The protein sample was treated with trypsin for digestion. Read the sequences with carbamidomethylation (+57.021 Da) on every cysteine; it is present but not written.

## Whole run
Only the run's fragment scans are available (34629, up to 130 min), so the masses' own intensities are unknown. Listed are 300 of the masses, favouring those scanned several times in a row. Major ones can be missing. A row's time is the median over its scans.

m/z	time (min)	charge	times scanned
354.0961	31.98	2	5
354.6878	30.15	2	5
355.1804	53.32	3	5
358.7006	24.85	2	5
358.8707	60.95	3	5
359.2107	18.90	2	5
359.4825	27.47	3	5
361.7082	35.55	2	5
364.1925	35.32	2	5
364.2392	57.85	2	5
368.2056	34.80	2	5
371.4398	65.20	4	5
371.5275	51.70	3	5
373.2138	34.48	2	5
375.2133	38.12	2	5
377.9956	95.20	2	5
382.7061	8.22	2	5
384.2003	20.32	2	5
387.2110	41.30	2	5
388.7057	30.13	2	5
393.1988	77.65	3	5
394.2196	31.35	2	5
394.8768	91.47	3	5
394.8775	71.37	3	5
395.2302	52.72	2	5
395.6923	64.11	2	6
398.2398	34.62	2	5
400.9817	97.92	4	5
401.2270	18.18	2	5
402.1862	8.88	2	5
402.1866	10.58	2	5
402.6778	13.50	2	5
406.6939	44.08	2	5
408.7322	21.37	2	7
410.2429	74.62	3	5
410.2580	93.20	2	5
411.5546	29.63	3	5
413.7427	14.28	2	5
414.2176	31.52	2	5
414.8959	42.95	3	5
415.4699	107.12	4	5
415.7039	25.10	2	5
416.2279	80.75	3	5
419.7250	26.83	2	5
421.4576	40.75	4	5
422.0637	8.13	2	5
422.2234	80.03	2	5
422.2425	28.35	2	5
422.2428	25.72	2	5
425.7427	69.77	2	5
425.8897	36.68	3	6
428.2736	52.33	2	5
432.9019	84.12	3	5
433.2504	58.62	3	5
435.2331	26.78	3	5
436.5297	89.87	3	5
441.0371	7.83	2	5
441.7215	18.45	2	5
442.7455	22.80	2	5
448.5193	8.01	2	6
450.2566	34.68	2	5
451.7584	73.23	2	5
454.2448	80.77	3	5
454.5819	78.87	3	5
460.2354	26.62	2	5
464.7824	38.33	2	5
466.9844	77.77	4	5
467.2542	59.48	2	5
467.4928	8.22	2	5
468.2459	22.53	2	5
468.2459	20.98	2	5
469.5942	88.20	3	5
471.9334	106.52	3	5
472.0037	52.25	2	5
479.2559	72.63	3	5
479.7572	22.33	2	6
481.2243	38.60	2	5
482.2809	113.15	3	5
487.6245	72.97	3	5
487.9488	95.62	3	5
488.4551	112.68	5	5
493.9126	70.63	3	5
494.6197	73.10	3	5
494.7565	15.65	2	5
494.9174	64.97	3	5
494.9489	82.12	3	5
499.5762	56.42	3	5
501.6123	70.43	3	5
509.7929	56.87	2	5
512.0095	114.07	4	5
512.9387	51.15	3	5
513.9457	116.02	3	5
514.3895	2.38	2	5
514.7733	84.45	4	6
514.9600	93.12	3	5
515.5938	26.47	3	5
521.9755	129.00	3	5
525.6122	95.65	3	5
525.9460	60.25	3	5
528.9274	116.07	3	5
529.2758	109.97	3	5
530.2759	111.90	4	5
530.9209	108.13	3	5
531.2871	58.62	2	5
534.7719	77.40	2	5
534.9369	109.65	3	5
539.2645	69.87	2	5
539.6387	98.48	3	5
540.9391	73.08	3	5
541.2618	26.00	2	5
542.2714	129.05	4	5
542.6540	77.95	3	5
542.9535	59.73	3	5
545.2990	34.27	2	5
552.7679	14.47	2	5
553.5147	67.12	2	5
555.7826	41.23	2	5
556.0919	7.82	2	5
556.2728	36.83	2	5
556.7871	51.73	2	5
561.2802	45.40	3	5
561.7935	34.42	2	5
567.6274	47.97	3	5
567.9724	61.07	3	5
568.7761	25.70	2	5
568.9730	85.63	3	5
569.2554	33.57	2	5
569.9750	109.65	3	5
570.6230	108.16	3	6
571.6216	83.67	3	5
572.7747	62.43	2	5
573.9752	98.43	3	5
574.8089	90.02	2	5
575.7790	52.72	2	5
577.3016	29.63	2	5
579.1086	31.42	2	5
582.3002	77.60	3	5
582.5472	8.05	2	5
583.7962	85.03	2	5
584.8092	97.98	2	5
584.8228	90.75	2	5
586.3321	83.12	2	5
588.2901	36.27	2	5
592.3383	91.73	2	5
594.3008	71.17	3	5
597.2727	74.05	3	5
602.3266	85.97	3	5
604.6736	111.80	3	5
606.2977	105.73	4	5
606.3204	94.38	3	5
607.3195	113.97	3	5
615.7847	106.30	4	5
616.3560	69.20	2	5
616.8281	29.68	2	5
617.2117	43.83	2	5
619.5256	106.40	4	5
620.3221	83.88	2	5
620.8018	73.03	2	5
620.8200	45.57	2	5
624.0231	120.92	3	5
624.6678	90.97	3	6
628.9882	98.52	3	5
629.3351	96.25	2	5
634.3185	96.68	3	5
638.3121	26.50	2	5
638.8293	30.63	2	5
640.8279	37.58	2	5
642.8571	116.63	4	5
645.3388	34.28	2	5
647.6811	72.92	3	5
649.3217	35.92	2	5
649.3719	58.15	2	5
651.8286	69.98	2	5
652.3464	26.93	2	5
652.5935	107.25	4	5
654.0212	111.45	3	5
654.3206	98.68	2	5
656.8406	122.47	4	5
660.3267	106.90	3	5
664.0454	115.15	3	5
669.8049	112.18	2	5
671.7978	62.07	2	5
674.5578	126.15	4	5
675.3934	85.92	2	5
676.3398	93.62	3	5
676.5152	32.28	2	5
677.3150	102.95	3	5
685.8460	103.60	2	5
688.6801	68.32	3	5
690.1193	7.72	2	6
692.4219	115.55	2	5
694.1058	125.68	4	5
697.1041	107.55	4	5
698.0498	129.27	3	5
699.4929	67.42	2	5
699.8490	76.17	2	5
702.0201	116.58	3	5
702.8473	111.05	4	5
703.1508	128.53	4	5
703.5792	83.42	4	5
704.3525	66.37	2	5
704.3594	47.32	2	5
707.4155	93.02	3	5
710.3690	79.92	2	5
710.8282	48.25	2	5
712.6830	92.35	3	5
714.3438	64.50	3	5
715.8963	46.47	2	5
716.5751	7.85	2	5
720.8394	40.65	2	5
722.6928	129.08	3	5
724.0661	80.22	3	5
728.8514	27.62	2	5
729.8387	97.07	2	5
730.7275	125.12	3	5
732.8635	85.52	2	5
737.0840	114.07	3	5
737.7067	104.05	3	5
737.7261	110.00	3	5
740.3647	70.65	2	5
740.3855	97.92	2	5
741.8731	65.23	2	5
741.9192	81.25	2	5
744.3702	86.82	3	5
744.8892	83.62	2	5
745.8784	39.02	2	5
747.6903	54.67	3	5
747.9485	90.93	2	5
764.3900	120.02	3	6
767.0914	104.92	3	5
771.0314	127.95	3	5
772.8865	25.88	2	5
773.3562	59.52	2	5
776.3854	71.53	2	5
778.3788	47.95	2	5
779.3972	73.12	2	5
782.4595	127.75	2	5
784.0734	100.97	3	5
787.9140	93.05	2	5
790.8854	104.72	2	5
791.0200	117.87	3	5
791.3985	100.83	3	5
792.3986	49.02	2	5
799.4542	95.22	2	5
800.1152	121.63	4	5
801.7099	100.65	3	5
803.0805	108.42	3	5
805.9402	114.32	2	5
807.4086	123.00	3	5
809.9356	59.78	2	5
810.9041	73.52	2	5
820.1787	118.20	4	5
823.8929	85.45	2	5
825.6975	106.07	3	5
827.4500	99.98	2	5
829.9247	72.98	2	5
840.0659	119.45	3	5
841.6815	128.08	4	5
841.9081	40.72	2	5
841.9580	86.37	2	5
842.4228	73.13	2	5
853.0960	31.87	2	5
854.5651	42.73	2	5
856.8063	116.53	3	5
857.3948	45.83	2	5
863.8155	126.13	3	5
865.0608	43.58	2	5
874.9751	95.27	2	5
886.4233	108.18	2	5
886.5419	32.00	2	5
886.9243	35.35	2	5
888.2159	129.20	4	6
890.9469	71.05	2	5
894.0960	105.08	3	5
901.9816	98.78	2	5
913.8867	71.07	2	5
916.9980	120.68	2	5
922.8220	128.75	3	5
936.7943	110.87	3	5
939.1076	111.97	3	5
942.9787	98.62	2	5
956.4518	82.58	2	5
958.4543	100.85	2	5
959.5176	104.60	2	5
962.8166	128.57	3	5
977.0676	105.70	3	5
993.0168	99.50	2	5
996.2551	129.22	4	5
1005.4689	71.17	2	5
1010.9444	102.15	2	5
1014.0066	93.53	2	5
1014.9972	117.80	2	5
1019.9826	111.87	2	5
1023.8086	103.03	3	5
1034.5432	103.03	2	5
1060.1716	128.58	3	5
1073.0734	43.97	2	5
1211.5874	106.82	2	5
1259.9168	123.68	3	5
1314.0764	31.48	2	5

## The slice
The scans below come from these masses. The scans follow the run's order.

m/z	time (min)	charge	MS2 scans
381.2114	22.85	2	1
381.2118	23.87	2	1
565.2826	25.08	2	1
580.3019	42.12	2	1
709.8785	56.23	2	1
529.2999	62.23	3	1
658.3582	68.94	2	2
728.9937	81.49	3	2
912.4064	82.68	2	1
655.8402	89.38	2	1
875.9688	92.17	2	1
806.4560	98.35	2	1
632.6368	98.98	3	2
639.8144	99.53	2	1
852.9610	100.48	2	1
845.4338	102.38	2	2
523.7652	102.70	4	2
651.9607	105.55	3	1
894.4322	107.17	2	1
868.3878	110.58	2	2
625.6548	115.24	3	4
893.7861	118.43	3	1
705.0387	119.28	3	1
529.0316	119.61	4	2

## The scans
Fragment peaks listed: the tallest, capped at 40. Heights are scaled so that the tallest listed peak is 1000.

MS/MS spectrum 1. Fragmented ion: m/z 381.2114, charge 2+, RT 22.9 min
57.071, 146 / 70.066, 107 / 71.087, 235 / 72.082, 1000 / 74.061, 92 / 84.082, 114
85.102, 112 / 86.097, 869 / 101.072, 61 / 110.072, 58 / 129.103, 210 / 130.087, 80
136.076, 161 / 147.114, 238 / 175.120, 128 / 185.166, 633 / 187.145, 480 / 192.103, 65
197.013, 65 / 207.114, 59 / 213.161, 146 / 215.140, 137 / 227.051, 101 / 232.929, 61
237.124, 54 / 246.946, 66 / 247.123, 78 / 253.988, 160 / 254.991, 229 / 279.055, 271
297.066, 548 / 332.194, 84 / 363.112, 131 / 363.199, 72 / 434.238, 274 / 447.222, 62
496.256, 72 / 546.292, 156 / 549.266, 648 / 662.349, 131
Peak assignments:
175.120: y1
363.199: y3
434.238: y4
549.266: y5
662.349: y6
213.161: b2
185.166: a2
72.082: V immonium
74.061: T immonium
86.097: L/I immonium
Top candidate: VLDASTR - confident

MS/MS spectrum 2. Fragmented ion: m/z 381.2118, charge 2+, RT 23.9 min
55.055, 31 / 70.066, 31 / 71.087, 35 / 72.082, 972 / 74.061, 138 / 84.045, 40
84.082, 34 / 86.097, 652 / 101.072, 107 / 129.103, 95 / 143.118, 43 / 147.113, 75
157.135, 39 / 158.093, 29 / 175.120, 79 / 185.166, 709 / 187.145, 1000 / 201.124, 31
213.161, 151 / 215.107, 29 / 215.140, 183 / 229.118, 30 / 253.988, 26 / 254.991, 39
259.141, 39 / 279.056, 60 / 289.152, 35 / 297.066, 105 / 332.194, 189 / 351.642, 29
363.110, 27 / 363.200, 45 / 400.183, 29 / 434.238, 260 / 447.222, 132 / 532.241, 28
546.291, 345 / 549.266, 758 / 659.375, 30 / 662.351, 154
The same precursor as scan 1. The peaks in common include that scan's b2, y1, y3, y4, y5 and y6.
Peak assignments:
175.120: y1
363.200: y3
434.238: y4
549.266: y5
662.351: y6
213.161: b2
158.093: y1-NH3
259.141: y2-NH3
532.241: y5-NH3
185.166: a2
201.124: int. LD-CO
229.118: int. LD
72.082: V immonium
74.061: T immonium
86.097: L/I immonium
Top candidate: VLDASTR - confident
Probable second peptide in the scan: TLVDGQK, charge 2, m/z 380.71; its peaks: y1 147.113, b2 215.140, y3 332.194, y4 447.222, y5 546.291, y6 659.375

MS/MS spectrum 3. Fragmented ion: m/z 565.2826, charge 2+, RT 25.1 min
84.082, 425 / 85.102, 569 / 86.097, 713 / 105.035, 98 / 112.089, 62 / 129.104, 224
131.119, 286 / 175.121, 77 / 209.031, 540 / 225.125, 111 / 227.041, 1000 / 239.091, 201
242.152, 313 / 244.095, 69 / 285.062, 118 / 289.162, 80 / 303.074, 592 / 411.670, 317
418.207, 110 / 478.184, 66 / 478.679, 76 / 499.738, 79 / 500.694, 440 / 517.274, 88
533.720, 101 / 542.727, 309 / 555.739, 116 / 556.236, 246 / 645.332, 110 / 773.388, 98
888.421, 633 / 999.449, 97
Peak assignments:
175.121: y1
289.162: y2
418.207: y3
517.274: y4
645.332: y5
773.388: y6
888.421: y7
242.152: b2
999.449: y8-NH3
499.738: y8-H2O^2+
225.125: b2-NH3
86.097: L/I immonium
112.089: R-NH3 immonium
Top candidate: LQDQQVENR - confident

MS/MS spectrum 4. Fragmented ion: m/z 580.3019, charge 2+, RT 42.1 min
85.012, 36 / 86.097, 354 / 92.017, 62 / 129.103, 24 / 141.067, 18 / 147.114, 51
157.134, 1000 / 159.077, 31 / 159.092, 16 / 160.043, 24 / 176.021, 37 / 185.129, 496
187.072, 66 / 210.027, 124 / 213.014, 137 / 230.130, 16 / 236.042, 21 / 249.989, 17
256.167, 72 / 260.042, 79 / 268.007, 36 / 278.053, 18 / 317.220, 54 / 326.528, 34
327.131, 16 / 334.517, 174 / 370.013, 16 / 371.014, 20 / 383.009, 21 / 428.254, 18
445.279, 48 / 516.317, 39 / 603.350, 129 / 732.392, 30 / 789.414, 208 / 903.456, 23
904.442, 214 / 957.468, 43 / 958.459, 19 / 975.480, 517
Peak assignments:
147.114: y1
317.220: y3
445.279: y4
516.317: y5
603.350: y6
732.392: y7
789.414: y8
904.442: y9
975.480: y10
185.129: b2
256.167: b3
129.103: y1-H2O
428.254: y4-NH3
957.468: y10-H2O
958.459: y10-NH3
157.134: a2
141.067: int. SA-H2O
159.077: int. SA
187.072: int. AD
86.097: L/I immonium
Top candidate: AIADGESAQGIK - confident

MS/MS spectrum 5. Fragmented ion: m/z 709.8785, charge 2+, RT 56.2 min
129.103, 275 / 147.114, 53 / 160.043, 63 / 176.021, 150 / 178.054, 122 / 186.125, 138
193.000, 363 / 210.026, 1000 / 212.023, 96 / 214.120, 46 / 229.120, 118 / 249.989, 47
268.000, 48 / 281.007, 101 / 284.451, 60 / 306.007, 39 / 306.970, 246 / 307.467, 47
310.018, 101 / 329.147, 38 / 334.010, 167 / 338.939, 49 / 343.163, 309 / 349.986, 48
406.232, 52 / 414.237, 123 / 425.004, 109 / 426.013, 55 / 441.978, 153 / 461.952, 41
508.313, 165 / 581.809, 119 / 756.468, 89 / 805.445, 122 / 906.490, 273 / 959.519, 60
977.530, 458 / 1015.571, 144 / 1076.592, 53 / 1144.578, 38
Peak assignments:
147.114: y1
406.232: y4
805.445: y8
906.490: y9
977.530: y10
1076.592: y11
229.120: b2
343.163: b3
129.103: y1-H2O
959.519: y10-H2O
329.147: int. DNV
Top candidate: LDNVATGQTLTSAK - confident

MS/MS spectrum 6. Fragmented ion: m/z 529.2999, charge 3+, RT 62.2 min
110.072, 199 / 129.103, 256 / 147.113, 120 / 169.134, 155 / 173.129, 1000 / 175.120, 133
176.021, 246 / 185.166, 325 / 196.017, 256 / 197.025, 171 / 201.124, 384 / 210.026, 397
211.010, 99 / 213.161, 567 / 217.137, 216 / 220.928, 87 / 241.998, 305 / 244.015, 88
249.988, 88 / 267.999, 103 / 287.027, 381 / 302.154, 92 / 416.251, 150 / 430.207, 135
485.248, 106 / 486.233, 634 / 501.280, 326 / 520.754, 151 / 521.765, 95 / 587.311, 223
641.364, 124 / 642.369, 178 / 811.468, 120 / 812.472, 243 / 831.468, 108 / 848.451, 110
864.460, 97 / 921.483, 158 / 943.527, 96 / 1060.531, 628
Peak assignments:
147.113: y1
848.451: y7
1060.531: y9
587.311: y10^2+
201.124: b2
129.103: y1-H2O
521.765: y9-H2O^2+
173.129: a2
Top candidate: TVIVIPDTQSQEKK - fairly confident

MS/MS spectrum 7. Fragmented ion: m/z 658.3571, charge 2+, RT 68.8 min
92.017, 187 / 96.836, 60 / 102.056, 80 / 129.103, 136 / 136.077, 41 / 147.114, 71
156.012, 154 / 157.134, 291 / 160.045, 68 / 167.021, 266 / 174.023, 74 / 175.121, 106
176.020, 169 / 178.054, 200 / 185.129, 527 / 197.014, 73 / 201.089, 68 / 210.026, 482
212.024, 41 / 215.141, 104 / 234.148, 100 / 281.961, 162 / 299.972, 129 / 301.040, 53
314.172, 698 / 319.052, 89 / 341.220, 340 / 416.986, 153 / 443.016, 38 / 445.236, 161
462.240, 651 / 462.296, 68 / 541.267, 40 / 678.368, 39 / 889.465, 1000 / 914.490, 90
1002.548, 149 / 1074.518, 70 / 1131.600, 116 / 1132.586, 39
Peak assignments:
147.114: y1
462.296: y4
678.368: y6
889.465: y8
445.236: y8^2+
1002.548: y9
1131.600: y10
185.129: b2
314.172: b3
129.103: y1-H2O
157.134: a2
201.089: int. AE
215.141: int. LT
541.267: int. PNSEL
102.056: E immonium
Top candidate: LAELPNSELTTK - confident

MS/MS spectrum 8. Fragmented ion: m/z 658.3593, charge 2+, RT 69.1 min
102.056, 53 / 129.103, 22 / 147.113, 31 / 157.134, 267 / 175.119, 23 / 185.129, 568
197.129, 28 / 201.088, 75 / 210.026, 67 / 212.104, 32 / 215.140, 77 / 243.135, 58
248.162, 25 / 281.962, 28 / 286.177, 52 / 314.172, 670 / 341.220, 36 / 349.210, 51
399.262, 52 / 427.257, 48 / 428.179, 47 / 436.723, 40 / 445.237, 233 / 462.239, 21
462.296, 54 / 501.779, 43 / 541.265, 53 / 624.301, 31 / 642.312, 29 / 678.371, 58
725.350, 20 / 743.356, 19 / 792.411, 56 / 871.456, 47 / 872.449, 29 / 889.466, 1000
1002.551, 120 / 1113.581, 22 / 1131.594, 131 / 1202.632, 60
The same precursor as scan 7 and at about the same time. Recurring here: scan 7's b3, y1, y4, y6, y8, y8^2+, y9 and y10.
Peak assignments:
147.113: y1
248.162: y2
349.210: y3
462.296: y4
678.371: y6
792.411: y7
889.466: y8
445.237: y8^2+
1002.551: y9
501.779: y9^2+
1131.594: y10
1202.632: y11
185.129: b2
314.172: b3
427.257: b4
129.103: y1-H2O
871.456: y8-H2O
436.723: y8-NH3^2+
1113.581: y10-H2O
157.134: a2
286.177: a3
399.262: a4
197.129: int. LT-H2O
201.088: int. AE
212.104: int. PN
215.140: int. LT
243.135: int. EL
428.179: int. PNSE
541.265: int. PNSEL
642.312: int. PNSELT
102.056: E immonium
Top candidate: LAELPNSELTTK - confident

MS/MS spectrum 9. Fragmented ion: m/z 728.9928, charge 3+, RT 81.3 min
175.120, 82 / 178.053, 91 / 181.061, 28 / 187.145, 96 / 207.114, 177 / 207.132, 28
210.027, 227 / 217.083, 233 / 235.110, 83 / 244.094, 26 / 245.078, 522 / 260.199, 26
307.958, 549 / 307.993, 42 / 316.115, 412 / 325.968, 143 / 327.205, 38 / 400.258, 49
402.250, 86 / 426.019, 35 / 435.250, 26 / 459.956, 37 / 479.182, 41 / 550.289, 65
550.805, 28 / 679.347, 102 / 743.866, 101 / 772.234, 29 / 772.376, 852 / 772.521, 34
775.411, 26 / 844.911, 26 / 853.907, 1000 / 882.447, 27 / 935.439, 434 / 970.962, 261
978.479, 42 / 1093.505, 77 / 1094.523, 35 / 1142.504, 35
Peak assignments:
175.120: y1
402.250: y3
435.250: y7^2+
679.347: y11^2+
743.866: y12^2+
772.376: y13^2+
853.907: y14^2+
935.439: y15^2+
970.962: y16^2+
245.078: b2
316.115: b3
479.182: b4
844.911: y14-H2O^2+
217.083: a2
207.114: int. AY-CO
235.110: int. AY
Top candidate: DEAYYGEEETEVRPDNIR - confident

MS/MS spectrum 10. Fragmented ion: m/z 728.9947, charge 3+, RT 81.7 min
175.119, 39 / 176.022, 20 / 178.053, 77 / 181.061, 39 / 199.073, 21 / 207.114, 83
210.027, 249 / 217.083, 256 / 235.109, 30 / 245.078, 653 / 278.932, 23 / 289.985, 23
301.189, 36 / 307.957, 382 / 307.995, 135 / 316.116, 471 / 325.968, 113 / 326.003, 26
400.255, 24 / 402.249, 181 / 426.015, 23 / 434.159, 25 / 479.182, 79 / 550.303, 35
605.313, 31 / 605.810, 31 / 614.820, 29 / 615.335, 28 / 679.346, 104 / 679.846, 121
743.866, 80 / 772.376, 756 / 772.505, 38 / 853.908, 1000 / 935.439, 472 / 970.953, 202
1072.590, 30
The same precursor as scan 9 and at about the same time. Recurring here: scan 9's y1, y3, y11^2+, y12^2+, y13^2+, y14^2+, y15^2+ and y16^2+.
Peak assignments:
175.119: y1
402.249: y3
550.303: y9^2+
614.820: y10^2+
679.346: y11^2+
743.866: y12^2+
772.376: y13^2+
853.908: y14^2+
935.439: y15^2+
970.953: y16^2+
245.078: b2
316.116: b3
479.182: b4
605.810: y10-H2O^2+
217.083: a2
207.114: int. AY-CO
235.109: int. AY
679.846: y11^2+ iso1
Top candidate: DEAYYGEEETEVRPDNIR - confident

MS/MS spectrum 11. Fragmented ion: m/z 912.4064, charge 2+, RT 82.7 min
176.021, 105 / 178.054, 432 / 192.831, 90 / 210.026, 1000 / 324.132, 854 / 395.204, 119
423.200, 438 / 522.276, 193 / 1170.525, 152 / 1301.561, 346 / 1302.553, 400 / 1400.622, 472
Peak assignments:
1170.525: y11
1301.561: y12
1400.622: y13
324.132: b3
423.200: b4
522.276: b5
395.204: a4
1302.553: y12 iso1
Top candidate: EGHVVMAAYANMSDEAK picked at isotope +1 - fairly confident

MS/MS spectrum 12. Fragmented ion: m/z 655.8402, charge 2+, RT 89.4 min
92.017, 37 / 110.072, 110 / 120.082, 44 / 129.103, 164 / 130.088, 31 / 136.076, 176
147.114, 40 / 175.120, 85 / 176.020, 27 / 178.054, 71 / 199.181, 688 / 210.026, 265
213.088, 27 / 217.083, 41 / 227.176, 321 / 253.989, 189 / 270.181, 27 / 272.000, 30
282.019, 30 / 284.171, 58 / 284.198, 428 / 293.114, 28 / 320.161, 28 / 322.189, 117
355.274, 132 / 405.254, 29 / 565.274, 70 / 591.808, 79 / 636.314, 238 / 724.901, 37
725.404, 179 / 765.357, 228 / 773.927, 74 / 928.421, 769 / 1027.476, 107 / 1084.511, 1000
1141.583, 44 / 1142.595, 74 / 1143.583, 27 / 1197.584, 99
Peak assignments:
175.120: y1
322.189: y2
565.274: y4
636.314: y5
765.357: y6
928.421: y7
1084.511: y9
1197.584: y10
227.176: b2
284.198: b3
199.181: a2
270.181: int. LGV
293.114: int. YE
320.161: int. GVY
120.082: F immonium
136.076: Y immonium
Top candidate: ILGVYEANEFR - confident

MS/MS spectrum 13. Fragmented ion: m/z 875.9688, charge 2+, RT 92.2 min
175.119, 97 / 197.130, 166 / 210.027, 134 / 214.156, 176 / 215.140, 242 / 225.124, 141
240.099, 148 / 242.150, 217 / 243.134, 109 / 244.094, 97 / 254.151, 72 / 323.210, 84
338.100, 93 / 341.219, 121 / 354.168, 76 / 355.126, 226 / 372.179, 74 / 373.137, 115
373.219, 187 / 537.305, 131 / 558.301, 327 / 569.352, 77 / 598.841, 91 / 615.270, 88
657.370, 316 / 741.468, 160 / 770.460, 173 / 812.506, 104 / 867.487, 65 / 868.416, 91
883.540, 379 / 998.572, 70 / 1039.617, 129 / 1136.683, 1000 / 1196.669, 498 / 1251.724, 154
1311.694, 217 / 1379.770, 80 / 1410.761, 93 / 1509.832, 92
Peak assignments:
175.119: y1
373.219: y3
558.301: y5
657.370: y6
770.460: y7
883.540: y8
1039.617: y10
1136.683: y11
1251.724: y12
1379.770: y13
243.134: b2
372.179: b3
615.270: b5
868.416: b8
225.124: b2-H2O
354.168: b3-H2O
215.140: a2
244.094: int. QD
254.151: int. PGV
355.126: int. EQD-H2O
373.137: int. EQD
Top candidate: EIEQDPGVLIVGQPTR - confident
Probable second peptide in the scan: QIVVDPTGEAPGTIVVR, charge 2, m/z 875.99; its peaks: b2 242.150, b3 341.219, y7 741.468, y8 812.506, y10 998.572, y12 1196.669, y13 1311.694, y14 1410.761, y15 1509.832

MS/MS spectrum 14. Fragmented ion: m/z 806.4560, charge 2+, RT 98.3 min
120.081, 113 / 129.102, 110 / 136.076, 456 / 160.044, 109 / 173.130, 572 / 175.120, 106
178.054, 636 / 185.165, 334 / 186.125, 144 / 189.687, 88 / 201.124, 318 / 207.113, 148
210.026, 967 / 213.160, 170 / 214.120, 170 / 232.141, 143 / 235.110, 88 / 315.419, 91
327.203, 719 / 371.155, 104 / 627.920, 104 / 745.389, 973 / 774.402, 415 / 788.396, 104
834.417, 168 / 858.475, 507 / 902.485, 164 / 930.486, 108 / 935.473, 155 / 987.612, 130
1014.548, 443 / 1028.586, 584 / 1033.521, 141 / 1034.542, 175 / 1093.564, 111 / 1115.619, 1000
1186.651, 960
Peak assignments:
175.120: y1
745.389: y7
858.475: y8
1028.586: y10
1115.619: y11
1186.651: y12
213.160: b2
327.203: b3
185.165: a2
186.125: int. VN-CO
214.120: int. VN
Top candidate: IVNVASGLLPDSVATR - confident

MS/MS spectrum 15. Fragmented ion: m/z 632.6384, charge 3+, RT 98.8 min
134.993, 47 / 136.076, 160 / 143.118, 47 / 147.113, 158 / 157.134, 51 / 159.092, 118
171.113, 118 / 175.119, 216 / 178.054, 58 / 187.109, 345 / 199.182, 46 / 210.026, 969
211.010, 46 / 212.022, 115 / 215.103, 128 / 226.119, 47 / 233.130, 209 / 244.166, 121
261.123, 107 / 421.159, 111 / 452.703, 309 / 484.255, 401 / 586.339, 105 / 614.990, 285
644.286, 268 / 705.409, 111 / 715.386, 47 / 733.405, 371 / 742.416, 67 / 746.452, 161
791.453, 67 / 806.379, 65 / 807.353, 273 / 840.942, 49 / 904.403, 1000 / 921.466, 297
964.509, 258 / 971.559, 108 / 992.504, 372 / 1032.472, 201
Peak assignments:
175.119: y1
484.255: y4
644.286: y5
807.353: y6
904.403: y7
452.703: y7^2+
1032.472: y9
586.339: b6
733.405: b7
921.466: b9
992.504: b10
715.386: b7-H2O
705.409: a7
964.509: a10
143.118: int. GL-CO
171.113: int. GL
226.119: int. GAP
233.130: int. PY-CO
261.123: int. PY
421.159: int. PYC
136.076: Y immonium
Top candidate: SRGLATFMGAPYCPPDR - fairly confident

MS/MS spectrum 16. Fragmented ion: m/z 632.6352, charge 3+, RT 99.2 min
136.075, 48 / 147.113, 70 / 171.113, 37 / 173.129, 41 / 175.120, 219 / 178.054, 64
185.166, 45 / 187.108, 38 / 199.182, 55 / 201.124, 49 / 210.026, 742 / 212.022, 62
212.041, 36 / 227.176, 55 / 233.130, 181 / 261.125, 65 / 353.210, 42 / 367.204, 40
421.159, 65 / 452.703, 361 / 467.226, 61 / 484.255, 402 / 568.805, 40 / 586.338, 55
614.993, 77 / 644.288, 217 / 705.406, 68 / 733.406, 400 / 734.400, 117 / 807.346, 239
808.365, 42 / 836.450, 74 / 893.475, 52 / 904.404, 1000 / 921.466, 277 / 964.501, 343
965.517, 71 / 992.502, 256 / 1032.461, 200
Same precursor as scan 15 and at about the same time. The peaks in common include scan 15's b10, y1, y4, y5, y6, y7, y7^2+ and y9.
Peak assignments:
175.120: y1
484.255: y4
644.288: y5
807.346: y6
904.404: y7
452.703: y7^2+
1032.461: y9
586.338: b6
733.406: b7
367.204: b7^2+
921.466: b9
992.502: b10
467.226: y4-NH3
705.406: a7
893.475: a9
171.113: int. GL
233.130: int. PY-CO
261.125: int. PY
421.159: int. PYC
136.075: Y immonium
Top candidate: SRGLATFMGAPYCPPDR - confident

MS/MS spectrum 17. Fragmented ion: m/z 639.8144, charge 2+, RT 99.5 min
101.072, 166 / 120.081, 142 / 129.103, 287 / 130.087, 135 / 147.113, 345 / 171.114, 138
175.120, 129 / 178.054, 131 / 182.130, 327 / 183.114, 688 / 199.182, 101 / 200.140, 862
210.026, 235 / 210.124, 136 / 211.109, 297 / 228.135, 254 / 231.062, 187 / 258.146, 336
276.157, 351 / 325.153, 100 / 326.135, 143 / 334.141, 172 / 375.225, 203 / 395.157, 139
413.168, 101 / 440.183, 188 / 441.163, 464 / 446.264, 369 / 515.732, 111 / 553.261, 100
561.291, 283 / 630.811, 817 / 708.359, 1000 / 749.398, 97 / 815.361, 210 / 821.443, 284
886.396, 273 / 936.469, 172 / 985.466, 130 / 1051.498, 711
Peak assignments:
147.113: y1
276.157: y2
375.225: y3
446.264: y4
561.291: y5
708.359: y6
821.443: y7
936.469: y8
1051.498: y9
228.135: b2
129.103: y1-H2O
130.087: y1-NH3
258.146: y2-H2O
210.124: b2-H2O
211.109: b2-NH3
325.153: b3-H2O
326.135: b3-NH3
440.183: b4-H2O
441.163: b4-NH3
553.261: b5-H2O
815.361: b7-H2O
886.396: b8-H2O
985.466: b9-H2O
101.072: a1
200.140: a2
630.811: precursor-H2O^2+
171.114: int. AV
231.062: int. DD
334.141: int. FDA
120.081: F immonium
Top candidate: QVDDIFDAVEK - confident

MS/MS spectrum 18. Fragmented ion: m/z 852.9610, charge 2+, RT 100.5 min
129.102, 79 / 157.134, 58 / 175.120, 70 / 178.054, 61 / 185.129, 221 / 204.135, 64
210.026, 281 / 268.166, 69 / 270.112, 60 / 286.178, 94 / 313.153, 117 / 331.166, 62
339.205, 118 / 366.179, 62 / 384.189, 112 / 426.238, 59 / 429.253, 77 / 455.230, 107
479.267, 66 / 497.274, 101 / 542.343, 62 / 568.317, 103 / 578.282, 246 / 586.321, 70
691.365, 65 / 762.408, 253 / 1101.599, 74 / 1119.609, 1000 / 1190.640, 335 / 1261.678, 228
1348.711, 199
Peak assignments:
204.135: y2
578.282: y6
691.365: y7
762.408: y8
1119.609: y11
1190.640: y12
1261.678: y13
1348.711: y14
185.129: b2
286.178: b3
586.321: b7
129.102: y1-H2O
1101.599: y11-H2O
268.166: b3-H2O
339.205: b4-H2O
426.238: b5-H2O
497.274: b6-H2O
568.317: b7-H2O
157.134: a2
429.253: int. APFI
Top candidate: IATASAAPFIAITGTN[Deamidated]GK - fairly confident

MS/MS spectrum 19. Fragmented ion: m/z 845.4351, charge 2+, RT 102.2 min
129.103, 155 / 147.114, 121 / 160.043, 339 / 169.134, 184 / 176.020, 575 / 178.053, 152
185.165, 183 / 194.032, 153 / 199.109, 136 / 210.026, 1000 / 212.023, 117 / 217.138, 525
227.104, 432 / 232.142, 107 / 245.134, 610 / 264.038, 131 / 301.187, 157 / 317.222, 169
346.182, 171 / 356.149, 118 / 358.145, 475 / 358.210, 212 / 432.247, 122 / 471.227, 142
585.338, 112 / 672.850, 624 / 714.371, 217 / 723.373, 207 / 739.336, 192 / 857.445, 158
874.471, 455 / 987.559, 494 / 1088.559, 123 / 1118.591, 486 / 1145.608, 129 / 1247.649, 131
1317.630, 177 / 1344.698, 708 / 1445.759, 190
Peak assignments:
147.114: y1
317.222: y3
432.247: y4
874.471: y8
987.559: y9
1118.591: y10
1247.649: y11
1344.698: y12
672.850: y12^2+
1445.759: y13
723.373: y13^2+
245.134: b2
346.182: b3
129.103: y1-H2O
857.445: y8-NH3
714.371: y13-H2O^2+
217.138: a2
199.109: int. TP
227.104: int. PE
358.145: int. PEM
Top candidate: LMTPEMIQSNIDGIK - confident

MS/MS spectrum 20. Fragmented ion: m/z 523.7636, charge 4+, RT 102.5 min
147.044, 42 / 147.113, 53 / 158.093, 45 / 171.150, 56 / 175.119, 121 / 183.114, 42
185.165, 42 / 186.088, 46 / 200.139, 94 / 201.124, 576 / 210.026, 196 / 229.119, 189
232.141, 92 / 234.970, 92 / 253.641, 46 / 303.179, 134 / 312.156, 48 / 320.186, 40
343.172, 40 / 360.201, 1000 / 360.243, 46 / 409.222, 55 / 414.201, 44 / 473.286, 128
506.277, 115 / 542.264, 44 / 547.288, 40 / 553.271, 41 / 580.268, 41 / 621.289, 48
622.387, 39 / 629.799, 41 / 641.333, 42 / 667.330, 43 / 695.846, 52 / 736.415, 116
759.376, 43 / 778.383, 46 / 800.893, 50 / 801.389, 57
Peak assignments: none
Top candidate: unknown

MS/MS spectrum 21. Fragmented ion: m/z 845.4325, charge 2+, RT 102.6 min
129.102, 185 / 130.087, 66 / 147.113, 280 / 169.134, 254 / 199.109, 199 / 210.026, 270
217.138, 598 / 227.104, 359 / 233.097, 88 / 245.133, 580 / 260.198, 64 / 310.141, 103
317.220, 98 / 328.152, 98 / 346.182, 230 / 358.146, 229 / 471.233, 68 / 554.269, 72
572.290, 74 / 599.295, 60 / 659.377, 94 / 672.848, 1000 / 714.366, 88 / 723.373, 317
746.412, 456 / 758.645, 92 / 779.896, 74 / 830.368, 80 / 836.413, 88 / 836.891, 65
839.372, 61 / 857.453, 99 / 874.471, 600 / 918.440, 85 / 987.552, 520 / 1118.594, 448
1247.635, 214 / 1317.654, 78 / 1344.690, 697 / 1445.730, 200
Same precursor as scan 19 and at about the same time. The peaks in common include scan 19's y8, y9, y10, y11, y12, y12^2+, y13 and y13^2+.
Peak assignments:
147.113: y1
260.198: y2
317.220: y3
659.377: y6
746.412: y7
874.471: y8
987.552: y9
1118.594: y10
1247.635: y11
1344.690: y12
672.848: y12^2+
1445.730: y13
723.373: y13^2+
245.133: b2
346.182: b3
129.102: y1-H2O
130.087: y1-NH3
714.366: y13-H2O^2+
779.896: y14-H2O^2+
554.269: b5-H2O
217.138: a2
199.109: int. TP
227.104: int. PE
233.097: int. MT
310.141: int. TPE-H2O
328.152: int. TPE
358.146: int. PEM
471.233: int. PEMI
Top candidate: LMTPEMIQSNIDGIK - confident

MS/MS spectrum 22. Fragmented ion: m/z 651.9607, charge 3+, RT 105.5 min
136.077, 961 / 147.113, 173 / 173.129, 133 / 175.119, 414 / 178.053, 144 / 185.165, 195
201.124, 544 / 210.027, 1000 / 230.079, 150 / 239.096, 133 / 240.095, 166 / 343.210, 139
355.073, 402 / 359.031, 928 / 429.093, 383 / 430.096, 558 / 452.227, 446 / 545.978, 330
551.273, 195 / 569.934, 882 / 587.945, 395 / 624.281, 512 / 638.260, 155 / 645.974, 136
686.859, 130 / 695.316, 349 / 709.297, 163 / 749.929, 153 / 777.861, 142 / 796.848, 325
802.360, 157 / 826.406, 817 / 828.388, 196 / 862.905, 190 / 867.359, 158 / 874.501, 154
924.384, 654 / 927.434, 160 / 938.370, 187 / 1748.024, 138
Peak assignments: none
Top candidate: unassigned

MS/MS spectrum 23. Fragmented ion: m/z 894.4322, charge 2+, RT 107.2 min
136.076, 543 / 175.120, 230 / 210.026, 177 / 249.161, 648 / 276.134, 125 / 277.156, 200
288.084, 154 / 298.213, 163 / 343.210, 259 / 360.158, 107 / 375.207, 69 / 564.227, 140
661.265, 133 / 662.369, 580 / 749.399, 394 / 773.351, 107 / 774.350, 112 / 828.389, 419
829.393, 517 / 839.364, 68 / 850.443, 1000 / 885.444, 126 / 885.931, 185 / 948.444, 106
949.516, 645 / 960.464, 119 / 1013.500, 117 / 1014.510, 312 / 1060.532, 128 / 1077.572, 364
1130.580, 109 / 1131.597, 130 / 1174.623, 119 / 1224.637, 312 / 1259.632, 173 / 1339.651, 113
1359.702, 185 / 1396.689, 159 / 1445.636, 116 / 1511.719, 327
Peak assignments:
175.120: y1
662.369: y6
749.399: y7
850.443: y8
949.516: y9
1077.572: y10
1224.637: y11
1339.651: y12
1396.689: y13
1511.719: y14
277.156: b2
564.227: b5
839.364: b7
1060.532: y10-NH3
249.161: a2
885.444: precursor-H2O^2+
885.931: precursor-NH3^2+
276.134: int. FQ
288.084: int. DGD
375.207: int. FQV
136.076: Y immonium
Top candidate: YLDGDFQVTSPGSFVR - confident

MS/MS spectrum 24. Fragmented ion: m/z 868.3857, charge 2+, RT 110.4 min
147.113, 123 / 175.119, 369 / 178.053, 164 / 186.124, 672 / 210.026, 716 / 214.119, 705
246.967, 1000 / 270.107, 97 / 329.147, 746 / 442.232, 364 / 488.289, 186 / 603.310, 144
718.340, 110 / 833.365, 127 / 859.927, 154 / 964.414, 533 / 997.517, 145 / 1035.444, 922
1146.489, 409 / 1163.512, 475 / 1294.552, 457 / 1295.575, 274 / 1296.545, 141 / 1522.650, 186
Peak assignments:
175.119: y1
488.289: y4
603.310: y5
718.340: y6
833.365: y7
964.414: y8
1035.444: y9
1163.512: y10
1294.552: y11
1522.650: y13
214.119: b2
329.147: b3
442.232: b4
1146.489: y10-NH3
186.124: a2
Top candidate: NVDLMQAMDDDELAR - confident

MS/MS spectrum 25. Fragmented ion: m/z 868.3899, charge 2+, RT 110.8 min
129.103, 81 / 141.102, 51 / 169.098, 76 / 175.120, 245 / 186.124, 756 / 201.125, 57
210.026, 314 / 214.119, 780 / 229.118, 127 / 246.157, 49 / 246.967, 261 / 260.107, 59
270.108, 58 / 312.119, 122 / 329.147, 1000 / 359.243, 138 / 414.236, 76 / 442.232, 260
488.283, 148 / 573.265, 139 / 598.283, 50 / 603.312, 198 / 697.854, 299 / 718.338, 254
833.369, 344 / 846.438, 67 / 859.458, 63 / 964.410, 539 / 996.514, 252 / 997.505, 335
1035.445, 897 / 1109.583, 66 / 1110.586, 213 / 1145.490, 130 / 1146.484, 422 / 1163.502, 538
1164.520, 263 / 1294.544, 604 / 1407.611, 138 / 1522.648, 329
Same precursor as scan 24 and at about the same time. Recurring here: scan 24's y5, y6, y7, y8, y9, y10, y11 and y13.
Peak assignments:
175.120: y1
246.157: y2
359.243: y3
488.283: y4
603.312: y5
718.338: y6
833.369: y7
964.410: y8
1035.445: y9
1163.502: y10
1294.544: y11
1407.611: y12
1522.648: y13
214.119: b2
329.147: b3
442.232: b4
573.265: b5
1145.490: y10-H2O
1146.484: y10-NH3
312.119: b3-NH3
186.124: a2
414.236: a4
201.125: int. DL-CO
229.118: int. DL
260.107: int. MQ
Top candidate: NVDLMQAMDDDELAR - fairly confident

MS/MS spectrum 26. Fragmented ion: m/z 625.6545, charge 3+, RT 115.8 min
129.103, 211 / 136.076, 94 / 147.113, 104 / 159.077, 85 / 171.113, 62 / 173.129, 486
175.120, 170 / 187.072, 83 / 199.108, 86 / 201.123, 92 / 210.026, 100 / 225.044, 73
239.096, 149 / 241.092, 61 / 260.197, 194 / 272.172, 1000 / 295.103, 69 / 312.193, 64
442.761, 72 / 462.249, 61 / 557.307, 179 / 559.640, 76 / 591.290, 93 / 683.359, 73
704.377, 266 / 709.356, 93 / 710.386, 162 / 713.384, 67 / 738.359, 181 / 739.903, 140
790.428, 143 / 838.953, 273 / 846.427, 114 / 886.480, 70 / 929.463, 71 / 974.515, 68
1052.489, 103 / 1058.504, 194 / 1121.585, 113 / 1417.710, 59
Peak assignments:
175.120: y1
462.249: y3
591.290: y4
738.359: y5
1052.489: y8
710.386: b7
Top candidate: NKPLADAIDAQFETWR - fairly confident
Probable second peptide in the scan: DAGKVELSEEIFGLDPR, charge 3, m/z 625.65; its peaks: b2 187.072, y2 272.172, y5 557.307, y6 704.377, b7 713.384, b9 929.463, b10 1058.504

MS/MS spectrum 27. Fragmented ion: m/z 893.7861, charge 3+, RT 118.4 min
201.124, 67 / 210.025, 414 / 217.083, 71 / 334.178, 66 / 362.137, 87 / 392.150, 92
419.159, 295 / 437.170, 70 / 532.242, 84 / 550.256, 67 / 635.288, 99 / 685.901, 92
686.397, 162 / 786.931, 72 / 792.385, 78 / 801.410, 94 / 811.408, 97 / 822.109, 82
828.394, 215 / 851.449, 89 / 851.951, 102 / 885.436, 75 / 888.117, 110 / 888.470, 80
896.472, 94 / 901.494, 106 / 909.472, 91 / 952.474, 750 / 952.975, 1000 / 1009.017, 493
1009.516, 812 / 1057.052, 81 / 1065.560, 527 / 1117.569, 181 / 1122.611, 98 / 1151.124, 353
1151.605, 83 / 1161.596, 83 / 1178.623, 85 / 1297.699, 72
Peak assignments:
901.494: y7
685.901: y11^2+
786.931: y13^2+
851.449: y14^2+
952.474: y16^2+
1009.017: y17^2+
1065.560: y18^2+
217.083: b2
437.170: b4
550.256: b5
1057.052: y18-NH3^2+
362.137: b3-H2O
419.159: b4-H2O
532.242: b5-H2O
888.117: precursor-NH3^3+
334.178: int. YGL
851.951: y14^2+ iso1
952.975: y16^2+ iso1
1009.516: y17^2+ iso1
Top candidate: ESYGLLISDESDKLLDQDEVVRR - fairly confident

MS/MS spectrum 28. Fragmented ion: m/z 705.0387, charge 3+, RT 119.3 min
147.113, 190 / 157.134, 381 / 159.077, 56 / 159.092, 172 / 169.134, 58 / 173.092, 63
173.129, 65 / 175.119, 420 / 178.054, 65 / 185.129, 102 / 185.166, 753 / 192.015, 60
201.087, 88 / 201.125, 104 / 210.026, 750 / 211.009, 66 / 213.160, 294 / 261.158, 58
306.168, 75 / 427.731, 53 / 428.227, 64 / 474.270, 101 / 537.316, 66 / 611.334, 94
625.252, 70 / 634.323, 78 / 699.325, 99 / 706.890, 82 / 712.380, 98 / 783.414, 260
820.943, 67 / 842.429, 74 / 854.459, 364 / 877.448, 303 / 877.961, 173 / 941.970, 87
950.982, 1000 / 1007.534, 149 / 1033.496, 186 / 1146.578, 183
Peak assignments:
175.119: y1
474.270: y4
611.334: y5
306.168: y5^2+
712.380: y6
783.414: y7
854.459: y8
427.731: y8^2+
877.448: y16^2+
950.982: y17^2+
634.323: y17^3+
1007.534: y18^2+
213.160: b2
1033.496: b9
1146.578: b10
941.970: y17-H2O^2+
185.166: a2
157.134: int. LA-CO
173.092: int. AT
185.129: int. LA
Top candidate: VIFATDRDDLLAATHALDR - confident

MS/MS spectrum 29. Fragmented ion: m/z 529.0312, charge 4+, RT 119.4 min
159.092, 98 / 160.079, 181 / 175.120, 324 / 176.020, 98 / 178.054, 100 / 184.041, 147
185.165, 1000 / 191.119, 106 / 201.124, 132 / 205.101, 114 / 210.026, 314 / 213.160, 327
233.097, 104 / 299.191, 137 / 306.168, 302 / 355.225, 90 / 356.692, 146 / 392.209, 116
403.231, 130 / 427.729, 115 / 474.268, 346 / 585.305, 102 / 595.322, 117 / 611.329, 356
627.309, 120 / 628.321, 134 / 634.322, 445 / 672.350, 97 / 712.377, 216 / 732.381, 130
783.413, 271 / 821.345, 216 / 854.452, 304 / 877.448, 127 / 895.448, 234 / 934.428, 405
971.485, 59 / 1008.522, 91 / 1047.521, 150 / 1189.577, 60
The same neutral mass as scan 28, at another charge and at about the same time. The peaks in common include that scan's y5, y5^2+, y6, y7, y8, y8^2+, y16^2+ and y17^3+.
Peak assignments:
175.120: y1
403.231: y3
474.268: y4
611.329: y5
306.168: y5^2+
712.377: y6
356.692: y6^2+
783.413: y7
392.209: y7^2+
854.452: y8
427.729: y8^2+
877.448: y16^2+
585.305: y16^3+
634.322: y17^3+
213.160: b2
185.165: a2
Top candidate: VIFATDRDDLLAATHALDR - confident

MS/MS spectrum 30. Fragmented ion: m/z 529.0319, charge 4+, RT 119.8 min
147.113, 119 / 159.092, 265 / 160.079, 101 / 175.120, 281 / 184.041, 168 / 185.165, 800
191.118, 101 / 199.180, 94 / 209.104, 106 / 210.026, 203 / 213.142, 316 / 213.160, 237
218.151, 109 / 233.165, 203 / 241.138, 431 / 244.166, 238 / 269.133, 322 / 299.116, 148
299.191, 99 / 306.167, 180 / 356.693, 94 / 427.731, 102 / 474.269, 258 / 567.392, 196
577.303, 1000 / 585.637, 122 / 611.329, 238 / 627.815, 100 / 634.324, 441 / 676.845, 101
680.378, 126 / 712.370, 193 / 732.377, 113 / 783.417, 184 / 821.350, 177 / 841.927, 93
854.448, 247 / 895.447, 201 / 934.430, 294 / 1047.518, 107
Same precursor as scan 29 and at about the same time. Recurring here: scan 29's y5, y5^2+, y6, y6^2+, y7, y8, y8^2+ and y17^3+.
Peak assignments:
175.120: y1
474.269: y4
611.329: y5
306.167: y5^2+
712.370: y6
356.693: y6^2+
783.417: y7
854.448: y8
427.731: y8^2+
841.927: y15^2+
634.324: y17^3+
213.160: b2
185.165: a2
Top candidate: VIFATDRDDLLAATHALDR - fairly confident

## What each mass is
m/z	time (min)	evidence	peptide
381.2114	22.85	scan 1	VLDASTR
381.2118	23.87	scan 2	VLDASTR
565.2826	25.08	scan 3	LQDQQVENR
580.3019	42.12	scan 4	AIADGESAQGIK
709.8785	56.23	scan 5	LDNVATGQTLTSAK
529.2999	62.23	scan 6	TVIVIPDTQSQEKK
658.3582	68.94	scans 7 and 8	LAELPNSELTTK
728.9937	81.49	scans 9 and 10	DEAYYGEEETEVRPDNIR
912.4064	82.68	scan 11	EGHVVMAAYANMSDEAK picked at isotope +1
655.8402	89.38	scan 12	ILGVYEANEFR
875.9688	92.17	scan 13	EIEQDPGVLIVGQPTR
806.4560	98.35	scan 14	IVNVASGLLPDSVATR
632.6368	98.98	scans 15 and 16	SRGLATFMGAPYCPPDR
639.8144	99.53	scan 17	QVDDIFDAVEK
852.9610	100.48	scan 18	IATASAAPFIAITGTN[Deamidated]GK
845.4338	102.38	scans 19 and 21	LMTPEMIQSNIDGIK
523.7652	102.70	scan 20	unknown
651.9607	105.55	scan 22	unknown
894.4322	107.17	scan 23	YLDGDFQVTSPGSFVR
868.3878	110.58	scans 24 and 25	NVDLMQAMDDDELAR
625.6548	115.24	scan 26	NKPLADAIDAQFETWR
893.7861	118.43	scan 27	ESYGLLISDESDKLLDQDEVVRR
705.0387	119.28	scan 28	VIFATDRDDLLAATHALDR
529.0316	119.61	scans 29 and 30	VIFATDRDDLLAATHALDR